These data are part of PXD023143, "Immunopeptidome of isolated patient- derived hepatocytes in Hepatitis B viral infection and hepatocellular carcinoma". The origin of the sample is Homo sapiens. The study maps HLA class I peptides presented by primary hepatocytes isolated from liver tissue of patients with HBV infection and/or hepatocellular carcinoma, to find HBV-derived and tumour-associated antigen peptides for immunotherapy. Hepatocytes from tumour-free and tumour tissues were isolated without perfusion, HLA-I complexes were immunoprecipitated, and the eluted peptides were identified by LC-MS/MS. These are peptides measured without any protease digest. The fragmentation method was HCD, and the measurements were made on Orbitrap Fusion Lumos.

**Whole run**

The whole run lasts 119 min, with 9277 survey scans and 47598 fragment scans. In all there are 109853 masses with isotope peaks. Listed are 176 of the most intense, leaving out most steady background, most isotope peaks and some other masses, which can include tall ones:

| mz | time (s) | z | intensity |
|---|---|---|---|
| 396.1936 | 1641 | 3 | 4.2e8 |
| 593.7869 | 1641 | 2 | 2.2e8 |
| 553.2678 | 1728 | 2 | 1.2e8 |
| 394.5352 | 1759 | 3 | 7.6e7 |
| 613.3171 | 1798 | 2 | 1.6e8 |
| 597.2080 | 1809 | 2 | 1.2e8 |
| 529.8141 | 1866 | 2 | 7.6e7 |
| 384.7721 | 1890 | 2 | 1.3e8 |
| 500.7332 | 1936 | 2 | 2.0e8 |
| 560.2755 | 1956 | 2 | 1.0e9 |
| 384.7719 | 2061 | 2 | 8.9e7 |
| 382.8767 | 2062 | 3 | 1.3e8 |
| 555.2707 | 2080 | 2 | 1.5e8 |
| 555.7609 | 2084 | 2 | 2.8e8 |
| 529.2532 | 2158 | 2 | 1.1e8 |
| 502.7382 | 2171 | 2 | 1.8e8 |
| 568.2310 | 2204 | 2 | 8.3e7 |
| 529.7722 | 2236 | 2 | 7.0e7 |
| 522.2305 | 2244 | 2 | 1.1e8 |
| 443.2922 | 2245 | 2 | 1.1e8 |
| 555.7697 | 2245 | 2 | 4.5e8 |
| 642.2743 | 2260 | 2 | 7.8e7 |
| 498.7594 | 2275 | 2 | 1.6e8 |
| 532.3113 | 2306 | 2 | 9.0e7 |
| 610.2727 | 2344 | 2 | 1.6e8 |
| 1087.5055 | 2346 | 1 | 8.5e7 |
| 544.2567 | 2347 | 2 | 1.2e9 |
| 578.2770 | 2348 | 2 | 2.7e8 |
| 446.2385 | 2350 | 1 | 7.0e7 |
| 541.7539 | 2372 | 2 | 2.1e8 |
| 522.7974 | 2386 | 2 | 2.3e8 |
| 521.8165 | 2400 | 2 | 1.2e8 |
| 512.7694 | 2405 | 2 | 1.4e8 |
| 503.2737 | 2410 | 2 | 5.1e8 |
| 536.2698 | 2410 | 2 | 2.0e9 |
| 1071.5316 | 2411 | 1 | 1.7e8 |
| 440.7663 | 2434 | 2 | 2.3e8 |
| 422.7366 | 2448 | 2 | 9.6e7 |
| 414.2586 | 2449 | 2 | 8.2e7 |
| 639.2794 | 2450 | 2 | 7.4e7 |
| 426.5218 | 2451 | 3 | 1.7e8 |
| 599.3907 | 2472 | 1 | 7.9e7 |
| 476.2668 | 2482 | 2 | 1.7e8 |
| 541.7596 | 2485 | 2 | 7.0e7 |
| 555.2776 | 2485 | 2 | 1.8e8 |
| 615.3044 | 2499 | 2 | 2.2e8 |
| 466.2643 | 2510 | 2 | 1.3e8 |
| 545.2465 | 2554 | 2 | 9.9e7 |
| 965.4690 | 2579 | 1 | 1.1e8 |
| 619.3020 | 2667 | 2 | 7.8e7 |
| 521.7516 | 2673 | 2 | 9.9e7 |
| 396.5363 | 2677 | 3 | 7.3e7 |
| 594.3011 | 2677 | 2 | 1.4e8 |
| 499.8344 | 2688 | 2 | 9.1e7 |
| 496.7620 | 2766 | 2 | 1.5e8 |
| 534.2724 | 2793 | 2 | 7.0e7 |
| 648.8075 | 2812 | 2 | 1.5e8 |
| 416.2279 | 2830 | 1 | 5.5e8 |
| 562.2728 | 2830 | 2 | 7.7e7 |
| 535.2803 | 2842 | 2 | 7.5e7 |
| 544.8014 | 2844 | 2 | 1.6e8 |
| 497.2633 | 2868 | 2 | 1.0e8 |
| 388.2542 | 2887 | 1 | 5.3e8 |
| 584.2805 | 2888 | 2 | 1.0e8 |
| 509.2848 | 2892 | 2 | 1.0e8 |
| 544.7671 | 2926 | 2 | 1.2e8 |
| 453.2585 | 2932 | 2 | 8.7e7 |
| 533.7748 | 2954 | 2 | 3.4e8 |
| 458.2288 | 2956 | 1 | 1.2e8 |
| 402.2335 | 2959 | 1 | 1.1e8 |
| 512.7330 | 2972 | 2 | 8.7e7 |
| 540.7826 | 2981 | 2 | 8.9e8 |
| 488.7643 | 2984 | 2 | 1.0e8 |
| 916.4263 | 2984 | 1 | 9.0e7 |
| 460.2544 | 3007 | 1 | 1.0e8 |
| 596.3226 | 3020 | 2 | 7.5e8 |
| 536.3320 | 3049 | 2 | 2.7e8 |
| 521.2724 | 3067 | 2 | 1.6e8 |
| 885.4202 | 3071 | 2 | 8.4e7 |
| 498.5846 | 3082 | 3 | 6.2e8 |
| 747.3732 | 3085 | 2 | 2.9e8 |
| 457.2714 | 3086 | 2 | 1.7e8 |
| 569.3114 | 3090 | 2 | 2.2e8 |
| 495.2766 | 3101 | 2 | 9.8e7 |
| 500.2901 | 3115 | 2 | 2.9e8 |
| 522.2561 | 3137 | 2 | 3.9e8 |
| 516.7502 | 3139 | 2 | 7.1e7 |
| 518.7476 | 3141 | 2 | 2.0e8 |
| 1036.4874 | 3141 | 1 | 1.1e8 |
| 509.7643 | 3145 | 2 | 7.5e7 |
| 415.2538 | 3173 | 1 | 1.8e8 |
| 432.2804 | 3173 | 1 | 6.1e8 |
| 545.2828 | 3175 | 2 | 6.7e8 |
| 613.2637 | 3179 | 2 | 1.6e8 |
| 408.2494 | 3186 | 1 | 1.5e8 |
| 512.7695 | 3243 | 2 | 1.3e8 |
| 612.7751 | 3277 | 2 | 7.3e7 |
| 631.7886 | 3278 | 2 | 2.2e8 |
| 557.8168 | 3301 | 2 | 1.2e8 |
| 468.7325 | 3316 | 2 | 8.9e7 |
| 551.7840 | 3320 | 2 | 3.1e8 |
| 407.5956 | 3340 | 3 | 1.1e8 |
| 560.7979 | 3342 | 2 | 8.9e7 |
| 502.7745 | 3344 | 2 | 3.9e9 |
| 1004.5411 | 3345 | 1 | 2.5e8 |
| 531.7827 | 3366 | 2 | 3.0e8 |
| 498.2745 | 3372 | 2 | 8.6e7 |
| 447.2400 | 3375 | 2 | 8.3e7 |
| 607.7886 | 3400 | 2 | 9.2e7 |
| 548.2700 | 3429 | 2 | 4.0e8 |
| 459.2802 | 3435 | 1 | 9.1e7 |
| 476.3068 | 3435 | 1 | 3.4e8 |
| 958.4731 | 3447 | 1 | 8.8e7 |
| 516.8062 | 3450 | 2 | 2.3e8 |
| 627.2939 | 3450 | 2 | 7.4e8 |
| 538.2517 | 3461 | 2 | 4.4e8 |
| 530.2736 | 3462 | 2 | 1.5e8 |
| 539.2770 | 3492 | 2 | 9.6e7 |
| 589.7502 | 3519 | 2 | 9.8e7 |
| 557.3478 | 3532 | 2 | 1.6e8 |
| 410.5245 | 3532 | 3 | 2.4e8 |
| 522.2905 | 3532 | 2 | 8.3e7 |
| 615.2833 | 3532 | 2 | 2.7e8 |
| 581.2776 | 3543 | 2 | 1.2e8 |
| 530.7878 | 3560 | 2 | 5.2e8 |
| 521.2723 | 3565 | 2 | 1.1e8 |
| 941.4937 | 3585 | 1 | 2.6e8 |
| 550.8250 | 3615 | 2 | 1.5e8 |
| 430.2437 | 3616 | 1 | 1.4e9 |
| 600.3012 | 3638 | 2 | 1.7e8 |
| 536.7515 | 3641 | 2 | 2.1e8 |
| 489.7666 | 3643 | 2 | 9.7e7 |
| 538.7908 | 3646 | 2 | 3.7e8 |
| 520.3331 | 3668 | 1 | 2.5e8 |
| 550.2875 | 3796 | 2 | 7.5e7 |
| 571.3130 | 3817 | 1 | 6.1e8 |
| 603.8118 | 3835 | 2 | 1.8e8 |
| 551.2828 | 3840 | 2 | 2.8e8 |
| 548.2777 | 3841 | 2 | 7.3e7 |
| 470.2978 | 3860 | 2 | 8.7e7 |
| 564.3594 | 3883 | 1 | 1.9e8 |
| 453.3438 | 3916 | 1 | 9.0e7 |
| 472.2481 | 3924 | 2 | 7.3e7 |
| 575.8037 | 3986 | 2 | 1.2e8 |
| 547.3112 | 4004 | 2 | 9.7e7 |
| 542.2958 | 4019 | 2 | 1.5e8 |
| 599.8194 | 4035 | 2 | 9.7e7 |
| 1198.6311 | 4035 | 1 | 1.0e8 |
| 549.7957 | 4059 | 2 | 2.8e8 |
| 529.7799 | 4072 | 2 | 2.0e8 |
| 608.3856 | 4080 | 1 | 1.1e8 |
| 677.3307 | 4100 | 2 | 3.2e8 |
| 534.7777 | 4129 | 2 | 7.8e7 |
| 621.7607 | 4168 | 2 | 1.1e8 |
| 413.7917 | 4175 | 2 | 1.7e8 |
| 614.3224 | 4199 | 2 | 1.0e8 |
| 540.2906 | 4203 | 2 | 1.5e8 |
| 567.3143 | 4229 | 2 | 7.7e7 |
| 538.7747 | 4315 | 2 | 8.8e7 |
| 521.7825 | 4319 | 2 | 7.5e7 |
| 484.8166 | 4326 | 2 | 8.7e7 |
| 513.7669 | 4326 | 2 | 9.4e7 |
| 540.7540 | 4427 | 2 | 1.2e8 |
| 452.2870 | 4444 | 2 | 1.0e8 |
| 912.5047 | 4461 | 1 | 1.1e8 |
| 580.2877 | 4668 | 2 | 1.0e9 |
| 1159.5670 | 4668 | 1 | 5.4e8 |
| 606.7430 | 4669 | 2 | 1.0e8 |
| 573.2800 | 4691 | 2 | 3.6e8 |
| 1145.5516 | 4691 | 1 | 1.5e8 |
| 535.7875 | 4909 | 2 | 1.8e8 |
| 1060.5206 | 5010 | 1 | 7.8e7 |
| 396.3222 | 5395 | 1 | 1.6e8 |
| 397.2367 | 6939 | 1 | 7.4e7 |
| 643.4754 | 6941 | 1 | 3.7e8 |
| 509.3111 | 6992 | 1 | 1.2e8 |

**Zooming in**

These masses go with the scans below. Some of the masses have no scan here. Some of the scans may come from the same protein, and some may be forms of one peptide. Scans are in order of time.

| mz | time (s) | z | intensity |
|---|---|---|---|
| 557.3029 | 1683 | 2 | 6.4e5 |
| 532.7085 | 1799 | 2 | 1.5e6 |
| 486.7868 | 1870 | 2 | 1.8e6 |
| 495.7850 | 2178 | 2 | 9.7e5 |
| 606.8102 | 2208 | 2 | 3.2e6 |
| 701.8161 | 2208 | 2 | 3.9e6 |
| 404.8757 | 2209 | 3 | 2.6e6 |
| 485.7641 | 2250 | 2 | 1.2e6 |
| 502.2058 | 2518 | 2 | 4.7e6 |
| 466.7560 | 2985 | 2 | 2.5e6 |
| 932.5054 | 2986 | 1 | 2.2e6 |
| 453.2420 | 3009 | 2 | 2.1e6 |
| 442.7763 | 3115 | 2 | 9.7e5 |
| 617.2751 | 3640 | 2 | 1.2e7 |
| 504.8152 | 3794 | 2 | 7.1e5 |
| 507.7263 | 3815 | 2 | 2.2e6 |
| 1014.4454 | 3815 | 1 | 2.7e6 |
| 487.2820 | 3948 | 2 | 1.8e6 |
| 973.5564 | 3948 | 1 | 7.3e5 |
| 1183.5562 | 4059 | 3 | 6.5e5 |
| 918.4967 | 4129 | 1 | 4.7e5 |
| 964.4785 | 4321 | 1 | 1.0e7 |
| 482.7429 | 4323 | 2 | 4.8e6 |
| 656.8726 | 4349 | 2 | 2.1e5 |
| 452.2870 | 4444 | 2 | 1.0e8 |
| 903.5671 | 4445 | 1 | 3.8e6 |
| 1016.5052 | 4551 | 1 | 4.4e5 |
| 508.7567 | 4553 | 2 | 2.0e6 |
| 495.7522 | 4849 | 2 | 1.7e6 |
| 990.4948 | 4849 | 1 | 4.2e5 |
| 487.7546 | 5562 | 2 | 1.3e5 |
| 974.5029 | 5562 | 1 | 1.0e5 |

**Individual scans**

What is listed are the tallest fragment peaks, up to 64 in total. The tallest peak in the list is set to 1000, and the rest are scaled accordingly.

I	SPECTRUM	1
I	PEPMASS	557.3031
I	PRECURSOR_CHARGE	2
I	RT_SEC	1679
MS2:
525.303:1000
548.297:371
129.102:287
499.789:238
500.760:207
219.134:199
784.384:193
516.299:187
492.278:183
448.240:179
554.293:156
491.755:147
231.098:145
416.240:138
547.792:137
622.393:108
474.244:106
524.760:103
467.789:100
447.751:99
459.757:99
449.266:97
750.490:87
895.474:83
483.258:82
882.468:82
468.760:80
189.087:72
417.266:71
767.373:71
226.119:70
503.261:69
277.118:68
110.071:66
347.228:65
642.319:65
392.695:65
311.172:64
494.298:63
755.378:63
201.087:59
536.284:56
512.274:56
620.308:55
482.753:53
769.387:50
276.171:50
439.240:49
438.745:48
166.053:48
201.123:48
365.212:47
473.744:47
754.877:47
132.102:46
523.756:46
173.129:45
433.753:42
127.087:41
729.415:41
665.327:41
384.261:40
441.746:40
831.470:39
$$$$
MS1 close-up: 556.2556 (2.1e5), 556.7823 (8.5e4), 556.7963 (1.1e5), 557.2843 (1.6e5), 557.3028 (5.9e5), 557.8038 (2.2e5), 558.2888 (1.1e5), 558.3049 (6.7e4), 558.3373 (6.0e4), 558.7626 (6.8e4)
Interpreted peaks:
  132.102 y1
  219.134 y2
  347.228 y3
  494.298 y4
  622.393 y5
  750.490 y6
  449.266 y7++
  499.789 y8++
  620.308 b5
  767.373 b6
  895.474 b7
  448.240 b7++
  491.755 b8++
  201.123 y2-H2O
  417.266 y7-CH4SO++
  467.789 y8-CH4SO++
  831.470 b7-CH4SO
  482.753 b8-H2O++
  189.087 a2
  525.303 prec-CH4SO++
  548.297 prec-H2O++
Shortlist: {"DTM(ox)KKFKSL": "near certain"}

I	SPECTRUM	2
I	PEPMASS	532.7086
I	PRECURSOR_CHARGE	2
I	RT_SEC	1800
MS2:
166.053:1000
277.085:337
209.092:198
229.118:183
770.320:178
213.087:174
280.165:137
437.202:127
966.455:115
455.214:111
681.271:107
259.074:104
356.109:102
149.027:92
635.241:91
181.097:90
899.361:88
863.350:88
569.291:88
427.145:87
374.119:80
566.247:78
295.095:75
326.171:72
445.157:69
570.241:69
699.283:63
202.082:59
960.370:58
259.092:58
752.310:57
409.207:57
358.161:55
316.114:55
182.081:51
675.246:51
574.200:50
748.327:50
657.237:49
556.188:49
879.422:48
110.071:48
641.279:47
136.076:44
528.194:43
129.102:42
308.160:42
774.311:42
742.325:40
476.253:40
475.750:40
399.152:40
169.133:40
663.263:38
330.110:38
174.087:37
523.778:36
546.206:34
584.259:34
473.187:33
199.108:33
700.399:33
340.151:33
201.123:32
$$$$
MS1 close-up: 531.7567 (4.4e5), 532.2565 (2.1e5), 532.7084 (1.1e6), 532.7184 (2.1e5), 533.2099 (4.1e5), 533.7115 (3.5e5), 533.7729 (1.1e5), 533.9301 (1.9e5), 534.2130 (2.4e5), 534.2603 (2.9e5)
Interpreted peaks:
  166.053 y1
  295.095 y2
  326.171 b3
  455.214 b4
  584.259 b5
  699.283 b6
  770.320 b7
  899.361 b8
  277.085 y2-H2O
  546.206 y5-CH4SO
  675.246 y6-CH4SO
  774.311 y7-CH4SO
  209.092 b2-H2O
  308.160 b3-H2O
  437.202 b4-H2O
  566.247 b5-H2O
  681.271 b6-H2O
  752.310 b7-H2O
  199.108 a2
  742.325 a7
  201.123 int VE-CO
  229.118 int VE
  259.092 int EE
  316.114 int EDA
  340.151 int VEE-H2O
  356.109 int EED-H2O
  358.161 int VEE
  374.119 int EED
  445.157 int EEDA
  473.187 int VEED
  570.241 int PVEED
  641.279 int PVEEDA
Shortlist: {"EPVEEDAEM(ox)": "near certain"}

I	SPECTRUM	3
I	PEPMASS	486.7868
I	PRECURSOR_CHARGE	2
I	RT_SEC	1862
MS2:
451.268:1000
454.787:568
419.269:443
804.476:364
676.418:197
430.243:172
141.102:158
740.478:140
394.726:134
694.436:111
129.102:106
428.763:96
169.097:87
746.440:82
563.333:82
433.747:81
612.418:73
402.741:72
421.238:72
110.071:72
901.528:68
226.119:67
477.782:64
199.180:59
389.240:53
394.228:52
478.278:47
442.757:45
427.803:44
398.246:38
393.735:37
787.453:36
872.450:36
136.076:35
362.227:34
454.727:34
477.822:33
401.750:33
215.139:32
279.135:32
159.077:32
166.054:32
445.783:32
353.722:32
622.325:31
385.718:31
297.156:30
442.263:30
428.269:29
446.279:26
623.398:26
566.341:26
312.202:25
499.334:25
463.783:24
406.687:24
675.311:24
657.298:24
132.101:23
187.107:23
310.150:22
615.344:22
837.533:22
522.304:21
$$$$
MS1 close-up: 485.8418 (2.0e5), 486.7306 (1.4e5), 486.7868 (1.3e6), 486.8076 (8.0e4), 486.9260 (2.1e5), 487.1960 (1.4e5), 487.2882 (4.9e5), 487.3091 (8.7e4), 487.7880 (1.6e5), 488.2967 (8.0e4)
Interpreted peaks:
  132.101 y1
  279.135 y2
  563.333 y4
  676.418 y5
  804.476 y6
  402.741 y6++
  901.528 y7
  451.268 y7++
  169.097 b2
  297.156 b3
  566.341 b5
  694.436 b6
  421.238 b7++
  215.139 y2-CH4SO
  499.334 y4-CH4SO
  612.418 y5-CH4SO
  740.478 y6-CH4SO
  787.453 y6-NH3
  394.228 y6-NH3++
  837.533 y7-CH4SO
  419.269 y7-CH4SO++
  442.757 y7-NH3++
  141.102 a2
  454.787 prec-CH4SO++
  477.782 prec-H2O++
  478.278 prec-NH3++
  226.119 int PQ
  623.398 int PQIRK
Shortlist: {"APQIRKM(ox)L": "near certain"}

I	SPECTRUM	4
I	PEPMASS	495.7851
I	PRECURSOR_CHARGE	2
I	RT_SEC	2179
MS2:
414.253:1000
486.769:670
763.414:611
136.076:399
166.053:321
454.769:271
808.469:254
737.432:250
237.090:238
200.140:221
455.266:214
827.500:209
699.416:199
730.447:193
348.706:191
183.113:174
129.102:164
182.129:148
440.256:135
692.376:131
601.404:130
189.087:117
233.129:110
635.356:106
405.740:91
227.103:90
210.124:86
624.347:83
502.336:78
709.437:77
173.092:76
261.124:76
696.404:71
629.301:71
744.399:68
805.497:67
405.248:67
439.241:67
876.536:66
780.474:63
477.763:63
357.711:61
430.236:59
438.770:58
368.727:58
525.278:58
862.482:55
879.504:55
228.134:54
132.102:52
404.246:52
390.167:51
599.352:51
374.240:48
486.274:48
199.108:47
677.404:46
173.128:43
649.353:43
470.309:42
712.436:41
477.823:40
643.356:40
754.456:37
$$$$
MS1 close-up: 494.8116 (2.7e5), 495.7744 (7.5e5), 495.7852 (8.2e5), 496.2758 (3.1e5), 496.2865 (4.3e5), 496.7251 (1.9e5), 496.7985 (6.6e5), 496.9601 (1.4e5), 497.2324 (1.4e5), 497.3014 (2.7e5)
Interpreted peaks:
  132.102 y1
  374.240 y3
  502.336 y4
  601.404 y5
  730.447 y6
  827.500 y7
  414.253 y7++
  261.124 b2
  390.167 b3
  430.236 b7++
  712.436 y6-H2O
  405.248 y7-H2O++
  405.740 y7-NH3++
  233.129 a2
  470.309 int VKNK
  696.404 int PEVKNK
  136.076 immonium Y
Shortlist: {"YPEVKNKL": "near certain"}
Another precursor seems to contribute: QVASRVLAM(ox)/2 at m/z 495.77, with y1 166.053, b2 228.134, y2 237.090, y6 692.376, b7 754.456, y7 763.414, y8 862.482

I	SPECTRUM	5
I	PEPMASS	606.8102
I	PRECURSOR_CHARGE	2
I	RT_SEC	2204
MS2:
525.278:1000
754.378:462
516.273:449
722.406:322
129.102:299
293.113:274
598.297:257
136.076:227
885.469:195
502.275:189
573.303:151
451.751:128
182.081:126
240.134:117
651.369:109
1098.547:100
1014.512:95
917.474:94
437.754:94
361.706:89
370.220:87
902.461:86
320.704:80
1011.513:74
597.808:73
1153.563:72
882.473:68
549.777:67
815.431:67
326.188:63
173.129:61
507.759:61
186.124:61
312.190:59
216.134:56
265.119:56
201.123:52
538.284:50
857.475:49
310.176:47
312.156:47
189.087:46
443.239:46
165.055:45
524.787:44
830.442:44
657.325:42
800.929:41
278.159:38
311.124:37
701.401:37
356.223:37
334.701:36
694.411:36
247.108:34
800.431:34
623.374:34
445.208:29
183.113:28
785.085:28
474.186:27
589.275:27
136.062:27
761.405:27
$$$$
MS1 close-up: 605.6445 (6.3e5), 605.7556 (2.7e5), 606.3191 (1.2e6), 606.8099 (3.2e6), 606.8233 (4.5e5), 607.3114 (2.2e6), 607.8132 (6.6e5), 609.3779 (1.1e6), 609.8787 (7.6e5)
Interpreted peaks:
  182.081 y1
  311.124 y2
  474.186 y3
  278.159 b4++
  334.701 b5++
  370.220 b6++
  451.751 b7++
  516.273 b8++
  293.113 y2-H2O
  538.284 b4-NH3
  651.369 b5-NH3
  326.188 b5-NH3++
  722.406 b6-NH3
  361.706 b6-NH3++
  885.469 b7-NH3
  443.239 b7-NH3++
  1014.512 b8-NH3
  507.759 b8-NH3++
  597.808 prec-H2O++
  598.297 prec-NH3++
  136.076 immonium Y
Shortlist: {"RRQNIAYEY": "near certain"}
Another precursor seems to contribute: LSEKPPYSKY/2 at m/z 606.32, with b2 201.123, y2 310.176, y5 657.325, y6 754.378, b7 815.431, y7 882.473, b8 902.461, y8 1011.513, y9 1098.547

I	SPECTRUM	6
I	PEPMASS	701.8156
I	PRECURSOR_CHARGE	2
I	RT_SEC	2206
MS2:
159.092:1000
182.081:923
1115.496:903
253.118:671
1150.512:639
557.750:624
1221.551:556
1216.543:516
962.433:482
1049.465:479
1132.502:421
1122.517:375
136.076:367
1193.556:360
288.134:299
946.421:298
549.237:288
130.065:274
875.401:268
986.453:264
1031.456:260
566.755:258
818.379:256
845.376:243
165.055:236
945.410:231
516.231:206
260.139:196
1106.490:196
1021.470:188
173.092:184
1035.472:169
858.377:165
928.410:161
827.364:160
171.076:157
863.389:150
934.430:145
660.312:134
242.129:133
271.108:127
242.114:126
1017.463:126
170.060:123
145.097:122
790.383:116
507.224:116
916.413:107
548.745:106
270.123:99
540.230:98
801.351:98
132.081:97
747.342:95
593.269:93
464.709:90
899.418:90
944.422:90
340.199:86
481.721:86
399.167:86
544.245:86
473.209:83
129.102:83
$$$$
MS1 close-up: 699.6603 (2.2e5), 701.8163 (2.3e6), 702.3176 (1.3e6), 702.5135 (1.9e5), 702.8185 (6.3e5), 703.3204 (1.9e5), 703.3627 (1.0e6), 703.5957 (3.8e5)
Interpreted peaks:
  182.081 y1
  253.118 y2
  899.418 y9
  986.453 y10
  1115.496 y11
  1216.543 y12
  288.134 b2
  660.312 b5
  747.342 b6
  818.379 b7
  875.401 b8
  962.433 b9
  481.721 b9++
  1049.465 b10
  1150.512 b11
  1221.551 b12
  270.123 b2-H2O
  399.167 b3-H2O
  801.351 b7-NH3
  858.377 b8-NH3
  944.422 b9-H2O
  945.410 b9-NH3
  473.209 b9-NH3++
  1031.456 b10-H2O
  516.231 b10-H2O++
  1132.502 b11-H2O
  566.755 b11-H2O++
  260.139 a2
  790.383 a7
  1021.470 a10
  1122.517 a11
  1193.556 a12
  145.097 int TA-CO
  173.092 int TA
  136.076 immonium Y
  159.092 immonium W
Shortlist: {"WTESRSAGSSTAY": "near certain"}

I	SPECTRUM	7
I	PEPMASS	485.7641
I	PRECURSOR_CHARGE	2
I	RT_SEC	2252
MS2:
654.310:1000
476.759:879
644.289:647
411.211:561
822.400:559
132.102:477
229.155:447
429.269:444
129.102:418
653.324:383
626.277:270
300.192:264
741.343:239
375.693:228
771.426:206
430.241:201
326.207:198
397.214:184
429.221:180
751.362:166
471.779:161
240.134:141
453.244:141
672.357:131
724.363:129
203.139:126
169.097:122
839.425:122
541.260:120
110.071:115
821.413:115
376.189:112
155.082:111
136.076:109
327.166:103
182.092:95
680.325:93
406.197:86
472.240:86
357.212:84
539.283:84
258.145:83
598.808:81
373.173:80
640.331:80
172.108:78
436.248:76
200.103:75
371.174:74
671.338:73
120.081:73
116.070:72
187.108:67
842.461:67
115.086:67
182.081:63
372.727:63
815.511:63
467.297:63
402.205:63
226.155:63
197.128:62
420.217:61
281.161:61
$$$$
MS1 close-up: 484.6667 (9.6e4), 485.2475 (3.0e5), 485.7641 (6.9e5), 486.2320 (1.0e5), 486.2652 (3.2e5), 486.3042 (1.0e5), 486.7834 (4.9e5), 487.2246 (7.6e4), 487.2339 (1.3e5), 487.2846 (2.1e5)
Interpreted peaks:
  132.102 y1
  203.139 y2
  300.192 y3
  672.357 y6
  771.426 y7
  842.461 y8
  200.103 b2
  671.338 b6
  839.425 b8
  420.217 b8++
  182.092 b2-H2O
  281.161 b3-H2O
  539.283 b5-NH3
  653.324 b6-H2O
  654.310 b6-NH3
  327.166 b6-H2O++
  751.362 b7-NH3
  375.693 b7-H2O++
  376.189 b7-NH3++
  821.413 b8-H2O
  822.400 b8-NH3
  411.211 b8-H2O++
  172.108 a2
  476.759 prec-H2O++
  169.097 int PA
  240.134 int KE-H2O
  258.145 int KE
  357.212 int VKE
  373.173 int KED
  472.240 int VKED
Shortlist: {"QAVKEDPAL": "near certain"}

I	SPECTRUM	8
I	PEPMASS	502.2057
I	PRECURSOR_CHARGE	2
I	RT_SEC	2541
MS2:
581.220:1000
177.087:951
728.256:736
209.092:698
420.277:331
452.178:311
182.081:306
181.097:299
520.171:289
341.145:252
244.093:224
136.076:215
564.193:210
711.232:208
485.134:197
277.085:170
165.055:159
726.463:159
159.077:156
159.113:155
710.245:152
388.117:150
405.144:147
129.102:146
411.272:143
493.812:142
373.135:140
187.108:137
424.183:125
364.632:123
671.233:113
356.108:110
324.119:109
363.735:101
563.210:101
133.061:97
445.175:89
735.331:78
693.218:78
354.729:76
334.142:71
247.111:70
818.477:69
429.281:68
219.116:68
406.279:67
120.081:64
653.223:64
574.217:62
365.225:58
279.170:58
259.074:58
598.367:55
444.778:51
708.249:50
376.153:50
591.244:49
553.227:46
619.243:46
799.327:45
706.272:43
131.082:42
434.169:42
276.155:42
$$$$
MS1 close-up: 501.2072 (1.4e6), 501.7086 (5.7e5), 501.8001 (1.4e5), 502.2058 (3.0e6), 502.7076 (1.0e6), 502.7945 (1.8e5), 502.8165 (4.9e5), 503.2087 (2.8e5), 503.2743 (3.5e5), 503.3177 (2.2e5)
Interpreted peaks:
  177.087 y2
  276.155 y3
  209.092 b2
  324.119 b3
  452.178 b4
  581.220 b5
  728.256 b6
  159.077 y2-H2O
  434.169 b4-H2O
  563.210 b5-H2O
  564.193 b5-NH3
  710.245 b6-H2O
  711.232 b6-NH3
  181.097 a2
  424.183 a4
  553.227 a5
  159.113 int VS-CO
  187.108 int VS
  219.116 int M(ox)V-CO
  244.093 int DQ
  247.111 int M(ox)V
  259.074 int EM(ox)-H2O
  277.085 int EM(ox)
  334.142 int M(ox)VS
  341.145 int PDQ
  373.135 int DQE
  376.153 int EM(ox)V
  405.144 int QEM(ox)
  520.171 int DQEM(ox)
Shortlist: {"(pyro)-QPDQEM(ox)VSA": "near certain"}

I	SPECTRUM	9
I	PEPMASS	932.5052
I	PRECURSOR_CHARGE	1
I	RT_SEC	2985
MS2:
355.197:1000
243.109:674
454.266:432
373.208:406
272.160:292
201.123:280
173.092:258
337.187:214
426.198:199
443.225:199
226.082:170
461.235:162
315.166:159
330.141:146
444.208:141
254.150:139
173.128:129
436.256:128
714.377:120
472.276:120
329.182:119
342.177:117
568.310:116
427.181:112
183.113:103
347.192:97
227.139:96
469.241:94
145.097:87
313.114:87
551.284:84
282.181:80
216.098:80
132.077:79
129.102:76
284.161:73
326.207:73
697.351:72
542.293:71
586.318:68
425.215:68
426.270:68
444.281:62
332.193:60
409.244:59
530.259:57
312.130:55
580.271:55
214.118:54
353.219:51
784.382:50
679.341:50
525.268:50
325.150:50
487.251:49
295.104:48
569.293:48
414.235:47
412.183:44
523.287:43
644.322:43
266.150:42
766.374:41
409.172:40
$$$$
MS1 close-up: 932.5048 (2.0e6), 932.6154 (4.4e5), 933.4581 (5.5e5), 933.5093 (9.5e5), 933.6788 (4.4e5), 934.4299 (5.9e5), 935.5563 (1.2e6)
Interpreted peaks:
  347.192 y3
  461.235 y4
  173.092 b2
  272.160 b3
  373.208 b4
  472.276 b5
  586.318 b6
  714.377 b7
  201.123 y2-H2O
  329.182 y3-H2O
  443.225 y4-H2O
  444.208 y4-NH3
  542.293 y5-H2O
  644.322 y6-NH3
  355.197 b4-H2O
  454.266 b5-H2O
  568.310 b6-H2O
  569.293 b6-NH3
  697.351 b7-NH3
  784.382 b8-NH3
  145.097 a2
  444.281 a5
  214.118 int VN
  216.098 int QS
  243.109 int NQ
  312.130 int NQS-H2O
  315.166 int TVN
  330.141 int NQS
  342.177 int VNQ
  414.235 int VTVN
Shortlist: {"TAVTVNQSL": "near certain"}

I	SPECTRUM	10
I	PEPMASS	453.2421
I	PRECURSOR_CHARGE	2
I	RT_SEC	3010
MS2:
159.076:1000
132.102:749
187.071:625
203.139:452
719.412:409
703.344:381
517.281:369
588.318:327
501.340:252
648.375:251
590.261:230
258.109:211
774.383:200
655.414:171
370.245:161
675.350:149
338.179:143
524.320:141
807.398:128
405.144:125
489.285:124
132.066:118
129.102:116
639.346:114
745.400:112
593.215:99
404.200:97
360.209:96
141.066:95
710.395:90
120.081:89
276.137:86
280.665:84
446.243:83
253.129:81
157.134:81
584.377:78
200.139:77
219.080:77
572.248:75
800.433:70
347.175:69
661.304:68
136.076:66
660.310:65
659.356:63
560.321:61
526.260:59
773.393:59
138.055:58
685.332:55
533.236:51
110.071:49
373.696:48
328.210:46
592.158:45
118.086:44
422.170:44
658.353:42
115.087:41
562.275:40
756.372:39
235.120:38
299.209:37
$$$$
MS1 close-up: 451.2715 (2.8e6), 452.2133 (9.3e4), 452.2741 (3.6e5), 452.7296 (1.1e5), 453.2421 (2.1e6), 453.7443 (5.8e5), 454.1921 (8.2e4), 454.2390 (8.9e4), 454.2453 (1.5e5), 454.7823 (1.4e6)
Interpreted peaks:
  132.102 y1
  203.139 y2
  501.340 y5
  648.375 y6
  719.412 y7
  360.209 y7++
  187.071 b2
  258.109 b3
  405.144 b4
  533.236 b5
  590.261 b6
  703.344 b7
  774.383 b8
  584.377 y6-CH4SO
  655.414 y7-CH4SO
  328.210 y7-CH4SO++
  526.260 b6-CH4SO
  572.248 b6-H2O
  639.346 b7-CH4SO
  685.332 b7-H2O
  756.372 b8-H2O
  159.076 a2
  675.350 a7
  219.080 int AM(ox)
  276.137 int M(ox)K
  299.209 int KGL
  347.175 int AM(ox)K
  370.245 int KGLA
  446.243 int M(ox)KGL
Shortlist: {"DAAM(ox)KGLAL": "near certain"}

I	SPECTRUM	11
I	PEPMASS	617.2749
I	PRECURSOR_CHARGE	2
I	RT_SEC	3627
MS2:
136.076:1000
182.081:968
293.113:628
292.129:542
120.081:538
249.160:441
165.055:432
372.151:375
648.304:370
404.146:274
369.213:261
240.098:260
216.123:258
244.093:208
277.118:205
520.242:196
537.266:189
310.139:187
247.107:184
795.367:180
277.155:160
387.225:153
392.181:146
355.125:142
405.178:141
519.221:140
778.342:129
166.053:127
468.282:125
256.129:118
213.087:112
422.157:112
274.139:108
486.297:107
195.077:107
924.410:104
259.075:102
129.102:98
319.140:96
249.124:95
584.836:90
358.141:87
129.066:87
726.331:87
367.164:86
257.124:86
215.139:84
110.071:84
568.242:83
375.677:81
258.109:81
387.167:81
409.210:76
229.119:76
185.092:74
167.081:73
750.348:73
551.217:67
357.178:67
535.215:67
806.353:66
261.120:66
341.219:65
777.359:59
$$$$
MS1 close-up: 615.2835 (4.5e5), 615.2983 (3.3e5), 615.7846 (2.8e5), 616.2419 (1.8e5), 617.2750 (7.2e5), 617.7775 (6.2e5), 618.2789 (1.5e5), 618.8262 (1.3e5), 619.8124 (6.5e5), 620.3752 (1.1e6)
Interpreted peaks:
  182.081 y1
  310.139 y2
  277.155 b2
  392.181 b3
  520.242 b4
  648.304 b5
  795.367 b6
  924.410 b7
  292.129 y2-H2O
  293.113 y2-NH3
  422.157 y3-NH3
  568.242 y4-H2O
  777.359 b6-H2O
  778.342 b6-NH3
  249.160 a2
  229.119 int ID
  240.098 int EQ-H2O
  244.093 int DQ
  249.124 int FE-CO
  257.124 int QQ
  258.109 int EQ
  277.118 int FE
  357.178 int IDQ
  372.151 int DQQ
  387.167 int QFE-H2O
  405.178 int QFE
  519.221 int DQQF
  120.081 immonium F
  136.076 immonium Y
Shortlist: {"YIDQQFEQY": "near certain"}

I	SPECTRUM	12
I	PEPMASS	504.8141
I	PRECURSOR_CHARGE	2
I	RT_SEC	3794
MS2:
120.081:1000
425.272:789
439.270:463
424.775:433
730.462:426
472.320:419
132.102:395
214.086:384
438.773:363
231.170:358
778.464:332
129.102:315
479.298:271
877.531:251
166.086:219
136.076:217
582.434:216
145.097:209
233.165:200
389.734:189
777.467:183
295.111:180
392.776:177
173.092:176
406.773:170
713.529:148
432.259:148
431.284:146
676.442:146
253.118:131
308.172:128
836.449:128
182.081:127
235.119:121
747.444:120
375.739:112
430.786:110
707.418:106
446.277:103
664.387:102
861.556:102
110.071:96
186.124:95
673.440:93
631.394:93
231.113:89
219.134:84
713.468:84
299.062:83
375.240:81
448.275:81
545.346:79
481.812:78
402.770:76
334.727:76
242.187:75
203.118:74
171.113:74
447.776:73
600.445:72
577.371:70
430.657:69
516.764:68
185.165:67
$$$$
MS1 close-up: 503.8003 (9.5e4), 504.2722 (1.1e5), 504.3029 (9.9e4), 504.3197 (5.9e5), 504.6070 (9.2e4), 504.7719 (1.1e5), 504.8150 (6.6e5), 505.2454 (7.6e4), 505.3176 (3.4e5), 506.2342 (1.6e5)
Interpreted peaks:
  132.102 y1
  231.170 y2
  577.371 y5
  676.442 y6
  402.770 y7++
  861.556 y8
  431.284 y8++
  432.259 b4
  707.418 b6
  778.464 b7
  389.734 b7++
  877.531 b8
  439.270 b8++
  375.240 int VKF
  446.277 int VKFA
  120.081 immonium F
Shortlist: {"FGKVKFAVL": "very likely"}
Another precursor seems to contribute: FM(ox)LKKIVL/2 at m/z 504.32, with b2 295.111, y5 600.445, b5 664.387, y6 713.529, b6 777.467

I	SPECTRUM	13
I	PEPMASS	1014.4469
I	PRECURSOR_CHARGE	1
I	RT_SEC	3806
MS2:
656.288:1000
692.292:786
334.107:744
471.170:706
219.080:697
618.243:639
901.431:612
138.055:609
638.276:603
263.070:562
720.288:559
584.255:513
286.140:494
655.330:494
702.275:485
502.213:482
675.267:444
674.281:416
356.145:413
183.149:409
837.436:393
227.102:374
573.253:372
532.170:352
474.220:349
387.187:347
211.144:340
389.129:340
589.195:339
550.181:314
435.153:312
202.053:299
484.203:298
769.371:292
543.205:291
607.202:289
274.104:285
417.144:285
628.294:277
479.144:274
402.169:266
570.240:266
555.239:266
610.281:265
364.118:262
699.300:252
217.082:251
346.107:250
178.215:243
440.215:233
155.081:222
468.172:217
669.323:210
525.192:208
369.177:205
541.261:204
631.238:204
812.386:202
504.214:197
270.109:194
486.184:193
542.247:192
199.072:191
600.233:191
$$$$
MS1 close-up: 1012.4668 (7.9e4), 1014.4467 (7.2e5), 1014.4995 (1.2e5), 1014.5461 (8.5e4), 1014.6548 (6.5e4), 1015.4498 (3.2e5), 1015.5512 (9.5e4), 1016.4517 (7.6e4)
Interpreted peaks:
  219.080 b2
  334.107 b3
  435.153 b4
  550.181 b5
  607.202 b6
  720.288 b7
  155.081 b2-CH4SO
  270.109 b3-CH4SO
  417.144 b4-H2O
  486.184 b5-CH4SO
  532.170 b5-H2O
  543.205 b6-CH4SO
  589.195 b6-H2O
  656.288 b7-CH4SO
  702.275 b7-H2O
  769.371 b8-CH4SO
  692.292 a7
Shortlist: {"AM(ox)DTDGLLY": "near certain"}

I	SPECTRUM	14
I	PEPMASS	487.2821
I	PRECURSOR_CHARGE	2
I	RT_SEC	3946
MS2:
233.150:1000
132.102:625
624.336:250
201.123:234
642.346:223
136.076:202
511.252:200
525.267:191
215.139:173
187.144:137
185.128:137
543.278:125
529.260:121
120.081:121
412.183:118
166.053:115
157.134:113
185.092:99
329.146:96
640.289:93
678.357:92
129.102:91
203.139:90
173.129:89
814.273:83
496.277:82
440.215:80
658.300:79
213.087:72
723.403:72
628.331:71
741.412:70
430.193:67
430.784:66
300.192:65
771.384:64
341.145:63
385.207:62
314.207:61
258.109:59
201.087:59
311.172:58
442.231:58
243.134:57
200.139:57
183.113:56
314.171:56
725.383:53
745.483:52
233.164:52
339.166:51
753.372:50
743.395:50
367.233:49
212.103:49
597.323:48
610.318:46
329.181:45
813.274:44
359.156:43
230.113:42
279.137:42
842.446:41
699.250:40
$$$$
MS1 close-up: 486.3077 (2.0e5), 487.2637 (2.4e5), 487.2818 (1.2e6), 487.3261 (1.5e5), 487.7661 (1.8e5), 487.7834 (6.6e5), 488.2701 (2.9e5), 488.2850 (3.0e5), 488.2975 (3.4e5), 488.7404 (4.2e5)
Interpreted peaks:
  132.102 y1
  233.150 y2
  185.128 b2
  314.171 b3
  442.231 b4
  543.278 b5
  642.346 b6
  741.412 b7
  215.139 y2-H2O
  314.207 y3-H2O
  525.267 b5-H2O
  624.336 b6-H2O
  723.403 b7-H2O
  157.134 a2
  173.129 int TV-CO
  183.113 int TV-H2O
  201.087 int AE
  201.123 int TV
  212.103 int QT-H2O
  230.113 int QT
  258.109 int EQ
  300.192 int TVV
  311.172 int QTV-H2O
  329.146 int AEQ
  329.181 int QTV
  341.145 int EQT-H2O
  359.156 int EQT
  430.193 int AEQT
Shortlist: {"IAEQTVVTL": "near certain"}

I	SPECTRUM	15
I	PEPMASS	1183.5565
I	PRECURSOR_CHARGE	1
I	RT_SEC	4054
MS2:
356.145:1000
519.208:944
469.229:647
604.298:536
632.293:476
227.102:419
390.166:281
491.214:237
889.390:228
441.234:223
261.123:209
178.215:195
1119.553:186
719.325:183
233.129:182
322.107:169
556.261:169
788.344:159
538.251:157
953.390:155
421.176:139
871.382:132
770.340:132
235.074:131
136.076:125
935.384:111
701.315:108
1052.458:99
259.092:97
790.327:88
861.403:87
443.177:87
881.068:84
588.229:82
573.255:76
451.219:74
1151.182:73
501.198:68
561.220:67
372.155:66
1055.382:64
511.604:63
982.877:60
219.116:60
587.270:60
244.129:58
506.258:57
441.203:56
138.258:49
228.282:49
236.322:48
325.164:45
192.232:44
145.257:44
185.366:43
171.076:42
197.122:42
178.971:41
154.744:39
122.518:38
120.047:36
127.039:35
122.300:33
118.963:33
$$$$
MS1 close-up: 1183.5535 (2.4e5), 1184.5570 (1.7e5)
Interpreted peaks:
  261.123 b2
  390.166 b3
  519.208 b4
  632.293 b5
  719.325 b6
  953.390 b8
  1052.458 b9
  701.315 b6-H2O
  788.344 b7-H2O
  889.390 b8-CH4SO
  935.384 b8-H2O
  233.129 a2
  491.214 a4
  604.298 a5
  1119.553 prec-CH4SO
  322.107 int SSM(ox)
  356.145 int PEE
  421.176 int SSM(ox)V
  469.229 int PEEI
  556.261 int PEEIS
  136.076 immonium Y
Shortlist: {"YPEEISSM(ox)VL": "near certain"}

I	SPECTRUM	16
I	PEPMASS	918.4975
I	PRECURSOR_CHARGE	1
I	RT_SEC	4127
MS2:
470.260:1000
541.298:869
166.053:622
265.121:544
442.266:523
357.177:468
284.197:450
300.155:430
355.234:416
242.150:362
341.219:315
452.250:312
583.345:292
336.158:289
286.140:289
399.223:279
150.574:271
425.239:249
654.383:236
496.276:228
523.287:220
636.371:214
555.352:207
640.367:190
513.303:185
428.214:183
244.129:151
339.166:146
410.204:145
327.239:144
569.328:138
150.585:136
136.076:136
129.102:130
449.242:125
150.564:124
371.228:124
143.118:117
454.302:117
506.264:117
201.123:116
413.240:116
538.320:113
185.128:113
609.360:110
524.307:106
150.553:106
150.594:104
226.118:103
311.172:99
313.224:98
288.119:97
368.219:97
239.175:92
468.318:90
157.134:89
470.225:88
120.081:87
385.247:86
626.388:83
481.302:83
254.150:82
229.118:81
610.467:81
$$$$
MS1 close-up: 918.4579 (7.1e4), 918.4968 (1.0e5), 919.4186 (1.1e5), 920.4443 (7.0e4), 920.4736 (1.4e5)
Interpreted peaks:
  166.053 y1
  265.121 y2
  336.158 y3
  449.242 y4
  506.264 y5
  185.128 b2
  300.155 b3
  413.240 b4
  470.260 b5
  583.345 b6
  654.383 b7
  201.123 y2-CH4SO
  452.250 b5-H2O
  636.371 b7-H2O
  157.134 a2
  385.247 a4
  442.266 a5
  555.352 a6
  626.388 a7
  242.150 int GLA
  284.197 int LGL
  286.140 int DLG
  341.219 int GLAV
  355.234 int LGLA
  357.177 int ADLG
  399.223 int DLGL
Shortlist: {"IADLGLAVM(ox)": "near certain"}

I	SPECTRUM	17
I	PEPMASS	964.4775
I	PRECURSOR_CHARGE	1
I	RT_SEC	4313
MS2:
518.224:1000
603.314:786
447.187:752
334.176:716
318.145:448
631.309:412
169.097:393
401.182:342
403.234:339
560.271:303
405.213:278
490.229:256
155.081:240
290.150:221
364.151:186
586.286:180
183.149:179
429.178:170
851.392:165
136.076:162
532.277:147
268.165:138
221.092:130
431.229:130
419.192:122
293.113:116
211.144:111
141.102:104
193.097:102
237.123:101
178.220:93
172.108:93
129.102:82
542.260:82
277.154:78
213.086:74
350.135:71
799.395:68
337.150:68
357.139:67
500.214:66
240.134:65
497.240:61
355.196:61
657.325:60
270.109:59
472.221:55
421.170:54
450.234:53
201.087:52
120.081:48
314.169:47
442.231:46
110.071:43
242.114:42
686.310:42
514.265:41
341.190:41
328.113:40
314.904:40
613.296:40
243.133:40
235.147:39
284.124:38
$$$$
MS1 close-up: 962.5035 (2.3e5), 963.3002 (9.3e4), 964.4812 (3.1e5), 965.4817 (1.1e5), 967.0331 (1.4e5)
Interpreted peaks:
  237.123 y2
  334.176 y3
  405.213 y4
  851.392 y8
  211.144 b2
  268.165 b3
  431.229 b4
  560.271 b5
  631.309 b6
  799.395 b8
  542.260 b5-H2O
  613.296 b6-H2O
  183.149 a2
  403.234 a4
  532.277 a5
  603.314 a6
  240.134 int APA
  318.145 int PGY
  350.135 int GYE
  364.151 int YEA
  421.170 int GYEA
  447.187 int PGYE
  518.224 int PGYEA
  120.081 immonium F
  136.076 immonium Y
Shortlist: {"LPGYEAPAF": "near certain"}

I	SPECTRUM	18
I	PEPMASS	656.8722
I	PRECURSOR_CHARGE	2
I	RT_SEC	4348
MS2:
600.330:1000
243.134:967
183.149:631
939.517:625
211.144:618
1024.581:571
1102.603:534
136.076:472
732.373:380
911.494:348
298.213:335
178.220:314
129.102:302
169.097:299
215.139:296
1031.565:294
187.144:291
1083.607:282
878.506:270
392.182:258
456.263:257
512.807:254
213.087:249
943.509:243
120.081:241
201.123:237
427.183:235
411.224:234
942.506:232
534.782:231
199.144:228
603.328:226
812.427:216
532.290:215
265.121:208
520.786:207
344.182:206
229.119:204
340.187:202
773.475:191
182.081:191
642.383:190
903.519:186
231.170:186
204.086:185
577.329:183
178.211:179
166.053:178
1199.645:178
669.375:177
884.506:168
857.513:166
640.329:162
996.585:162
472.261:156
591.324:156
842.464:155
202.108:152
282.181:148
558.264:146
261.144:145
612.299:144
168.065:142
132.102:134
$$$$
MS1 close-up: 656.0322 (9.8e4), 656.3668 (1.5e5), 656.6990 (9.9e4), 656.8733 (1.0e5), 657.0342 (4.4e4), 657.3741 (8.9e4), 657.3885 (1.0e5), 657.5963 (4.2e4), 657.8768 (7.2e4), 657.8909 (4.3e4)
Interpreted peaks:
  132.102 y1
  261.144 y2
  773.475 y7
  1031.565 y9
  1102.603 y10
  1199.645 y11
  600.330 y11++
  211.144 b2
  282.181 b3
  411.224 b4
  939.517 b9
  591.324 b11++
  243.134 y2-H2O
  884.506 y8-H2O
  183.149 a2
  427.183 int PAEE
  612.299 int PAEEGK
Shortlist: {"LPAEEGKTLLEL": "near certain"}

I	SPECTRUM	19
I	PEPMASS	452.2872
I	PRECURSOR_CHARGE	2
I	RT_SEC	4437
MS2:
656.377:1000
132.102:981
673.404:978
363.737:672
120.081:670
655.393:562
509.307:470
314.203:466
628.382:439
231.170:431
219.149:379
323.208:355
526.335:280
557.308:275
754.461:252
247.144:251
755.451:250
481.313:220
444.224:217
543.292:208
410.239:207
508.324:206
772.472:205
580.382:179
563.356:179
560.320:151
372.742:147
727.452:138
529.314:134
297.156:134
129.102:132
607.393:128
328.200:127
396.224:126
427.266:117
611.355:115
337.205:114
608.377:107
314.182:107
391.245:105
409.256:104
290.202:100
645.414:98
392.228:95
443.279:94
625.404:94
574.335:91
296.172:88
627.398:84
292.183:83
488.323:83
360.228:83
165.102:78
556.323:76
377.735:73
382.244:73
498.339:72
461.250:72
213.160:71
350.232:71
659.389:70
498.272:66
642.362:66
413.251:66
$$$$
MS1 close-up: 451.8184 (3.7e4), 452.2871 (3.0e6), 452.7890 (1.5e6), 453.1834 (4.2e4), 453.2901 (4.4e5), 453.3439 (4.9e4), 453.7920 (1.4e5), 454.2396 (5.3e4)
Interpreted peaks:
  132.102 y1
  231.170 y2
  314.182 b3
  427.266 b4
  526.335 b5
  673.404 b6
  337.205 b6++
  772.472 b7
  213.160 y2-H2O
  360.228 y3-H2O
  296.172 b3-H2O
  297.156 b3-NH3
  409.256 b4-H2O
  410.239 b4-NH3
  508.324 b5-H2O
  509.307 b5-NH3
  655.393 b6-H2O
  656.377 b6-NH3
  328.200 b6-H2O++
  754.461 b7-H2O
  755.451 b7-NH3
  377.735 b7-H2O++
  498.339 a5
  443.279 prec-H2O++
  219.149 int VF-CO
  247.144 int VF
  488.323 int KIVF
  120.081 immonium F
Shortlist: {"QGKIVFVL": "near certain"}

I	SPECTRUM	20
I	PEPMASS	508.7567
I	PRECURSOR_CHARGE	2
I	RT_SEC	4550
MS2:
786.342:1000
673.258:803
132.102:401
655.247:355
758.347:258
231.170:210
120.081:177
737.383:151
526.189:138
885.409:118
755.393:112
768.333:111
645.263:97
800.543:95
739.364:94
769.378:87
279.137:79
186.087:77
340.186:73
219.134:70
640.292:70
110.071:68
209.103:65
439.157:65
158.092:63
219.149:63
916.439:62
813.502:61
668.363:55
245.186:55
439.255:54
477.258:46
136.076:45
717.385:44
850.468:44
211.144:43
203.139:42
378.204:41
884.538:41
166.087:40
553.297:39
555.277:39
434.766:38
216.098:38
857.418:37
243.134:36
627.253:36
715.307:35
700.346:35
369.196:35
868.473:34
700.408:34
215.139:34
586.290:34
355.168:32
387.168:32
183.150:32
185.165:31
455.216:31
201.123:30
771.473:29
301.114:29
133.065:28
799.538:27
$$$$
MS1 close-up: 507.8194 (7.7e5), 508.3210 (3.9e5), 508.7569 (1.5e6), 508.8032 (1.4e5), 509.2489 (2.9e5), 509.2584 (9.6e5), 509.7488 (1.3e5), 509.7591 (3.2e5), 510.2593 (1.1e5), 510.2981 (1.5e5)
Interpreted peaks:
  132.102 y1
  231.170 y2
  209.103 b2
  439.157 b4
  526.189 b5
  673.258 b6
  786.342 b7
  885.409 b8
  655.247 b6-H2O
  768.333 b7-H2O
  645.263 a6
  758.347 a7
  857.418 a8
  110.071 immonium H
  120.081 immonium F
Shortlist: {"HADDSFLVL": "near certain"}

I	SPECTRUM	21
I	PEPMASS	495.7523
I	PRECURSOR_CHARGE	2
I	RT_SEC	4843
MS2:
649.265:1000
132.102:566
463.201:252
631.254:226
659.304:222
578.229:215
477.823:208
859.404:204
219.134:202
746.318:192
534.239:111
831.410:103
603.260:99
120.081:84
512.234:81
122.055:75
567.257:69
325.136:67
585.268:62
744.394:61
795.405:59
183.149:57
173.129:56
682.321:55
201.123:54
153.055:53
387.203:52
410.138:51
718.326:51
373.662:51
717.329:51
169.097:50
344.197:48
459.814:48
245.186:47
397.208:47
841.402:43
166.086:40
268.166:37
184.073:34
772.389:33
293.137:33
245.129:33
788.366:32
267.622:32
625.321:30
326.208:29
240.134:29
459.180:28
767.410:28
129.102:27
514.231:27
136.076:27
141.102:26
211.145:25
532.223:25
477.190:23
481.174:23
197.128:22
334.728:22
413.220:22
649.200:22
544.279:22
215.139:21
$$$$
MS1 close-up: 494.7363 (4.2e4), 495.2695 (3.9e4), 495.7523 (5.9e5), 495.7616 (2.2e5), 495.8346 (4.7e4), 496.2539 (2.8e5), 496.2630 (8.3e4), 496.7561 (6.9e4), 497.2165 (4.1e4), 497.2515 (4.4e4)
Interpreted peaks:
  132.102 y1
  245.186 y2
  169.097 b2
  240.134 b3
  387.203 b4
  534.239 b5
  649.265 b6
  746.318 b7
  859.404 b8
  585.268 b6-CH4SO
  631.254 b6-H2O
  682.321 b7-CH4SO
  795.405 b8-CH4SO
  141.102 a2
  718.326 a7
  831.410 a8
  183.149 int PL-CO
  211.145 int PL
  410.138 int FM(ox)D
  463.201 int PAFM(ox)
  481.174 int AFM(ox)D
  578.229 int PAFM(ox)D
  120.081 immonium F
Shortlist: {"APAFM(ox)DPLL": "very likely"}

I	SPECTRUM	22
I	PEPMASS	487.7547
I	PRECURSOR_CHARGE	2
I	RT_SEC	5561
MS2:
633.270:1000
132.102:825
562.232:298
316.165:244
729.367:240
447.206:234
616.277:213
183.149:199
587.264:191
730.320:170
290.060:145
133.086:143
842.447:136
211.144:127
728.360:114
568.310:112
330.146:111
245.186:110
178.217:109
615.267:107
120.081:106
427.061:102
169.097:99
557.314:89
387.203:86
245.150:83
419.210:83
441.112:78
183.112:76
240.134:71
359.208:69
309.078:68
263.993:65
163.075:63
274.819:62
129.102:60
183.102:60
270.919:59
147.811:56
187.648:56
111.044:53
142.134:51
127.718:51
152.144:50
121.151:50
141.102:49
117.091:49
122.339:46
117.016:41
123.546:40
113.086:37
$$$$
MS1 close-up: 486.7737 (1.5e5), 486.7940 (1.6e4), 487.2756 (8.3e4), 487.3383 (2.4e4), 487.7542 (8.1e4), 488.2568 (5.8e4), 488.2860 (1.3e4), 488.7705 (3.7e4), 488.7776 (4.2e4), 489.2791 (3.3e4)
Compared with scan 21, this peptide measures about 16.00 Da lighter. Shared peaks include that scan's b2, b3, b4, y1 and y2. Shifted by that mass: that scan's b6 to 633.270, b7 to 730.320.
Interpreted peaks:
  132.102 y1
  245.186 y2
  169.097 b2
  240.134 b3
  387.203 b4
  633.270 b6
  730.320 b7
  141.102 a2
  359.208 a4
  316.165 int PAF
  447.206 int PAFM
  562.232 int PAFMD
  120.081 immonium F
Shortlist: {"APAFMDPLL": "near certain"}

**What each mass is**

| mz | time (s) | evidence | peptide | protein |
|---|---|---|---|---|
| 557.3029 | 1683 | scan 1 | DTM(ox)KKFKSL | MED10 |
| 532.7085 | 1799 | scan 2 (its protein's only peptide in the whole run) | EPVEEDAEM(ox) | NSMCE3 (rests on one peptide) |
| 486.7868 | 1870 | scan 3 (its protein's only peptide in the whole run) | APQIRKM(ox)L | RDH11 (rests on one peptide) |
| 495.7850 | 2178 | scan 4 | YPEVKNKL | IQGAP2 |
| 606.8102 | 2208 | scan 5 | RRQNIAYEY | IQGAP2 |
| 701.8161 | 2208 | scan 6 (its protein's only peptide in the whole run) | WTESRSAGSSTAY | ARRDC2 (rests on one peptide) |
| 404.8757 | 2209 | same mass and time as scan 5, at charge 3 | RRQNIAYEY | IQGAP2 |
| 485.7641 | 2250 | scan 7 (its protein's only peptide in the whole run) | QAVKEDPAL | MAST2 (rests on one peptide) |
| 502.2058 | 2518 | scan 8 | (pyro)-QPDQEM(ox)VSA | HPD |
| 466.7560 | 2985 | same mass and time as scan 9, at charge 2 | TAVTVNQSL | KRT8 (or a close relative) |
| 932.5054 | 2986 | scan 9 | TAVTVNQSL | KRT8 (or a close relative) |
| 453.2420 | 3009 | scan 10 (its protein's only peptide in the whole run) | DAAM(ox)KGLAL | UCHL5 (rests on one peptide) |
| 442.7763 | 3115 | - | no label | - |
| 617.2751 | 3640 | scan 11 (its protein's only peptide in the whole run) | YIDQQFEQY | SEPTIN4 (rests on one peptide) |
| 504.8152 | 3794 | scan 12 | FGKVKFAVL | HPD |
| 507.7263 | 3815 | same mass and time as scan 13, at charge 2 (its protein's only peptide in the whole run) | AM(ox)DTDGLLY | FGF1 (rests on one peptide) |
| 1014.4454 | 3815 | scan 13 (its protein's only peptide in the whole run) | AM(ox)DTDGLLY | FGF1 (rests on one peptide) |
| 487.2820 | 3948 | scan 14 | IAEQTVVTL | IQGAP2 |
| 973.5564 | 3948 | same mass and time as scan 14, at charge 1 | IAEQTVVTL | IQGAP2 |
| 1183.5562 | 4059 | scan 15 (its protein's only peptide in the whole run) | YPEEISSM(ox)VL | HSPA1A (or a close relative) (rests on one peptide) |
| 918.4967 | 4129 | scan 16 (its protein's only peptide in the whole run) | IADLGLAVM(ox) | ACVRL1 (or a close relative) (rests on one peptide) |
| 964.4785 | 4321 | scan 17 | LPGYEAPAF | HPD |
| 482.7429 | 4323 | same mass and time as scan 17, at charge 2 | LPGYEAPAF | HPD |
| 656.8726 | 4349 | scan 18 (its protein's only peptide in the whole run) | LPAEEGKTLLEL | ATP2A2 (rests on one peptide) |
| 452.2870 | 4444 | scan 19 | QGKIVFVL | HPD |
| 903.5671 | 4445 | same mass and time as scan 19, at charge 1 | QGKIVFVL | HPD |
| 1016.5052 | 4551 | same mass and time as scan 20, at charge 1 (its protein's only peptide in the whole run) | HADDSFLVL | PPM1K (rests on one peptide) |
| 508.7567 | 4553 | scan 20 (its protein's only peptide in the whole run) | HADDSFLVL | PPM1K (rests on one peptide) |
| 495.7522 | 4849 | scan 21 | APAFM(ox)DPLL | HPD |
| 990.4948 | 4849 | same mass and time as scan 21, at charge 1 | APAFM(ox)DPLL | HPD |
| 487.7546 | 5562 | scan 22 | APAFMDPLL | HPD |
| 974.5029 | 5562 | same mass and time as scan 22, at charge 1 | APAFMDPLL | HPD |

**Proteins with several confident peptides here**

- Scans 4, 5 and 14: 3 peptides of Ras GTPase-activating-like protein IQGAP2 (IQGAP2, Q13576). These scans cover residues 32-40, 229-237 and 1037-1044 of its 1575 residues.
- Scans 8, 12, 17, 19, 21 and 22: 5 peptides of 4-hydroxyphenylpyruvate dioxygenase (HPD, P32754). These scans cover residues 64-71, 128-136, 157-170 and 188-196 of its 393 residues.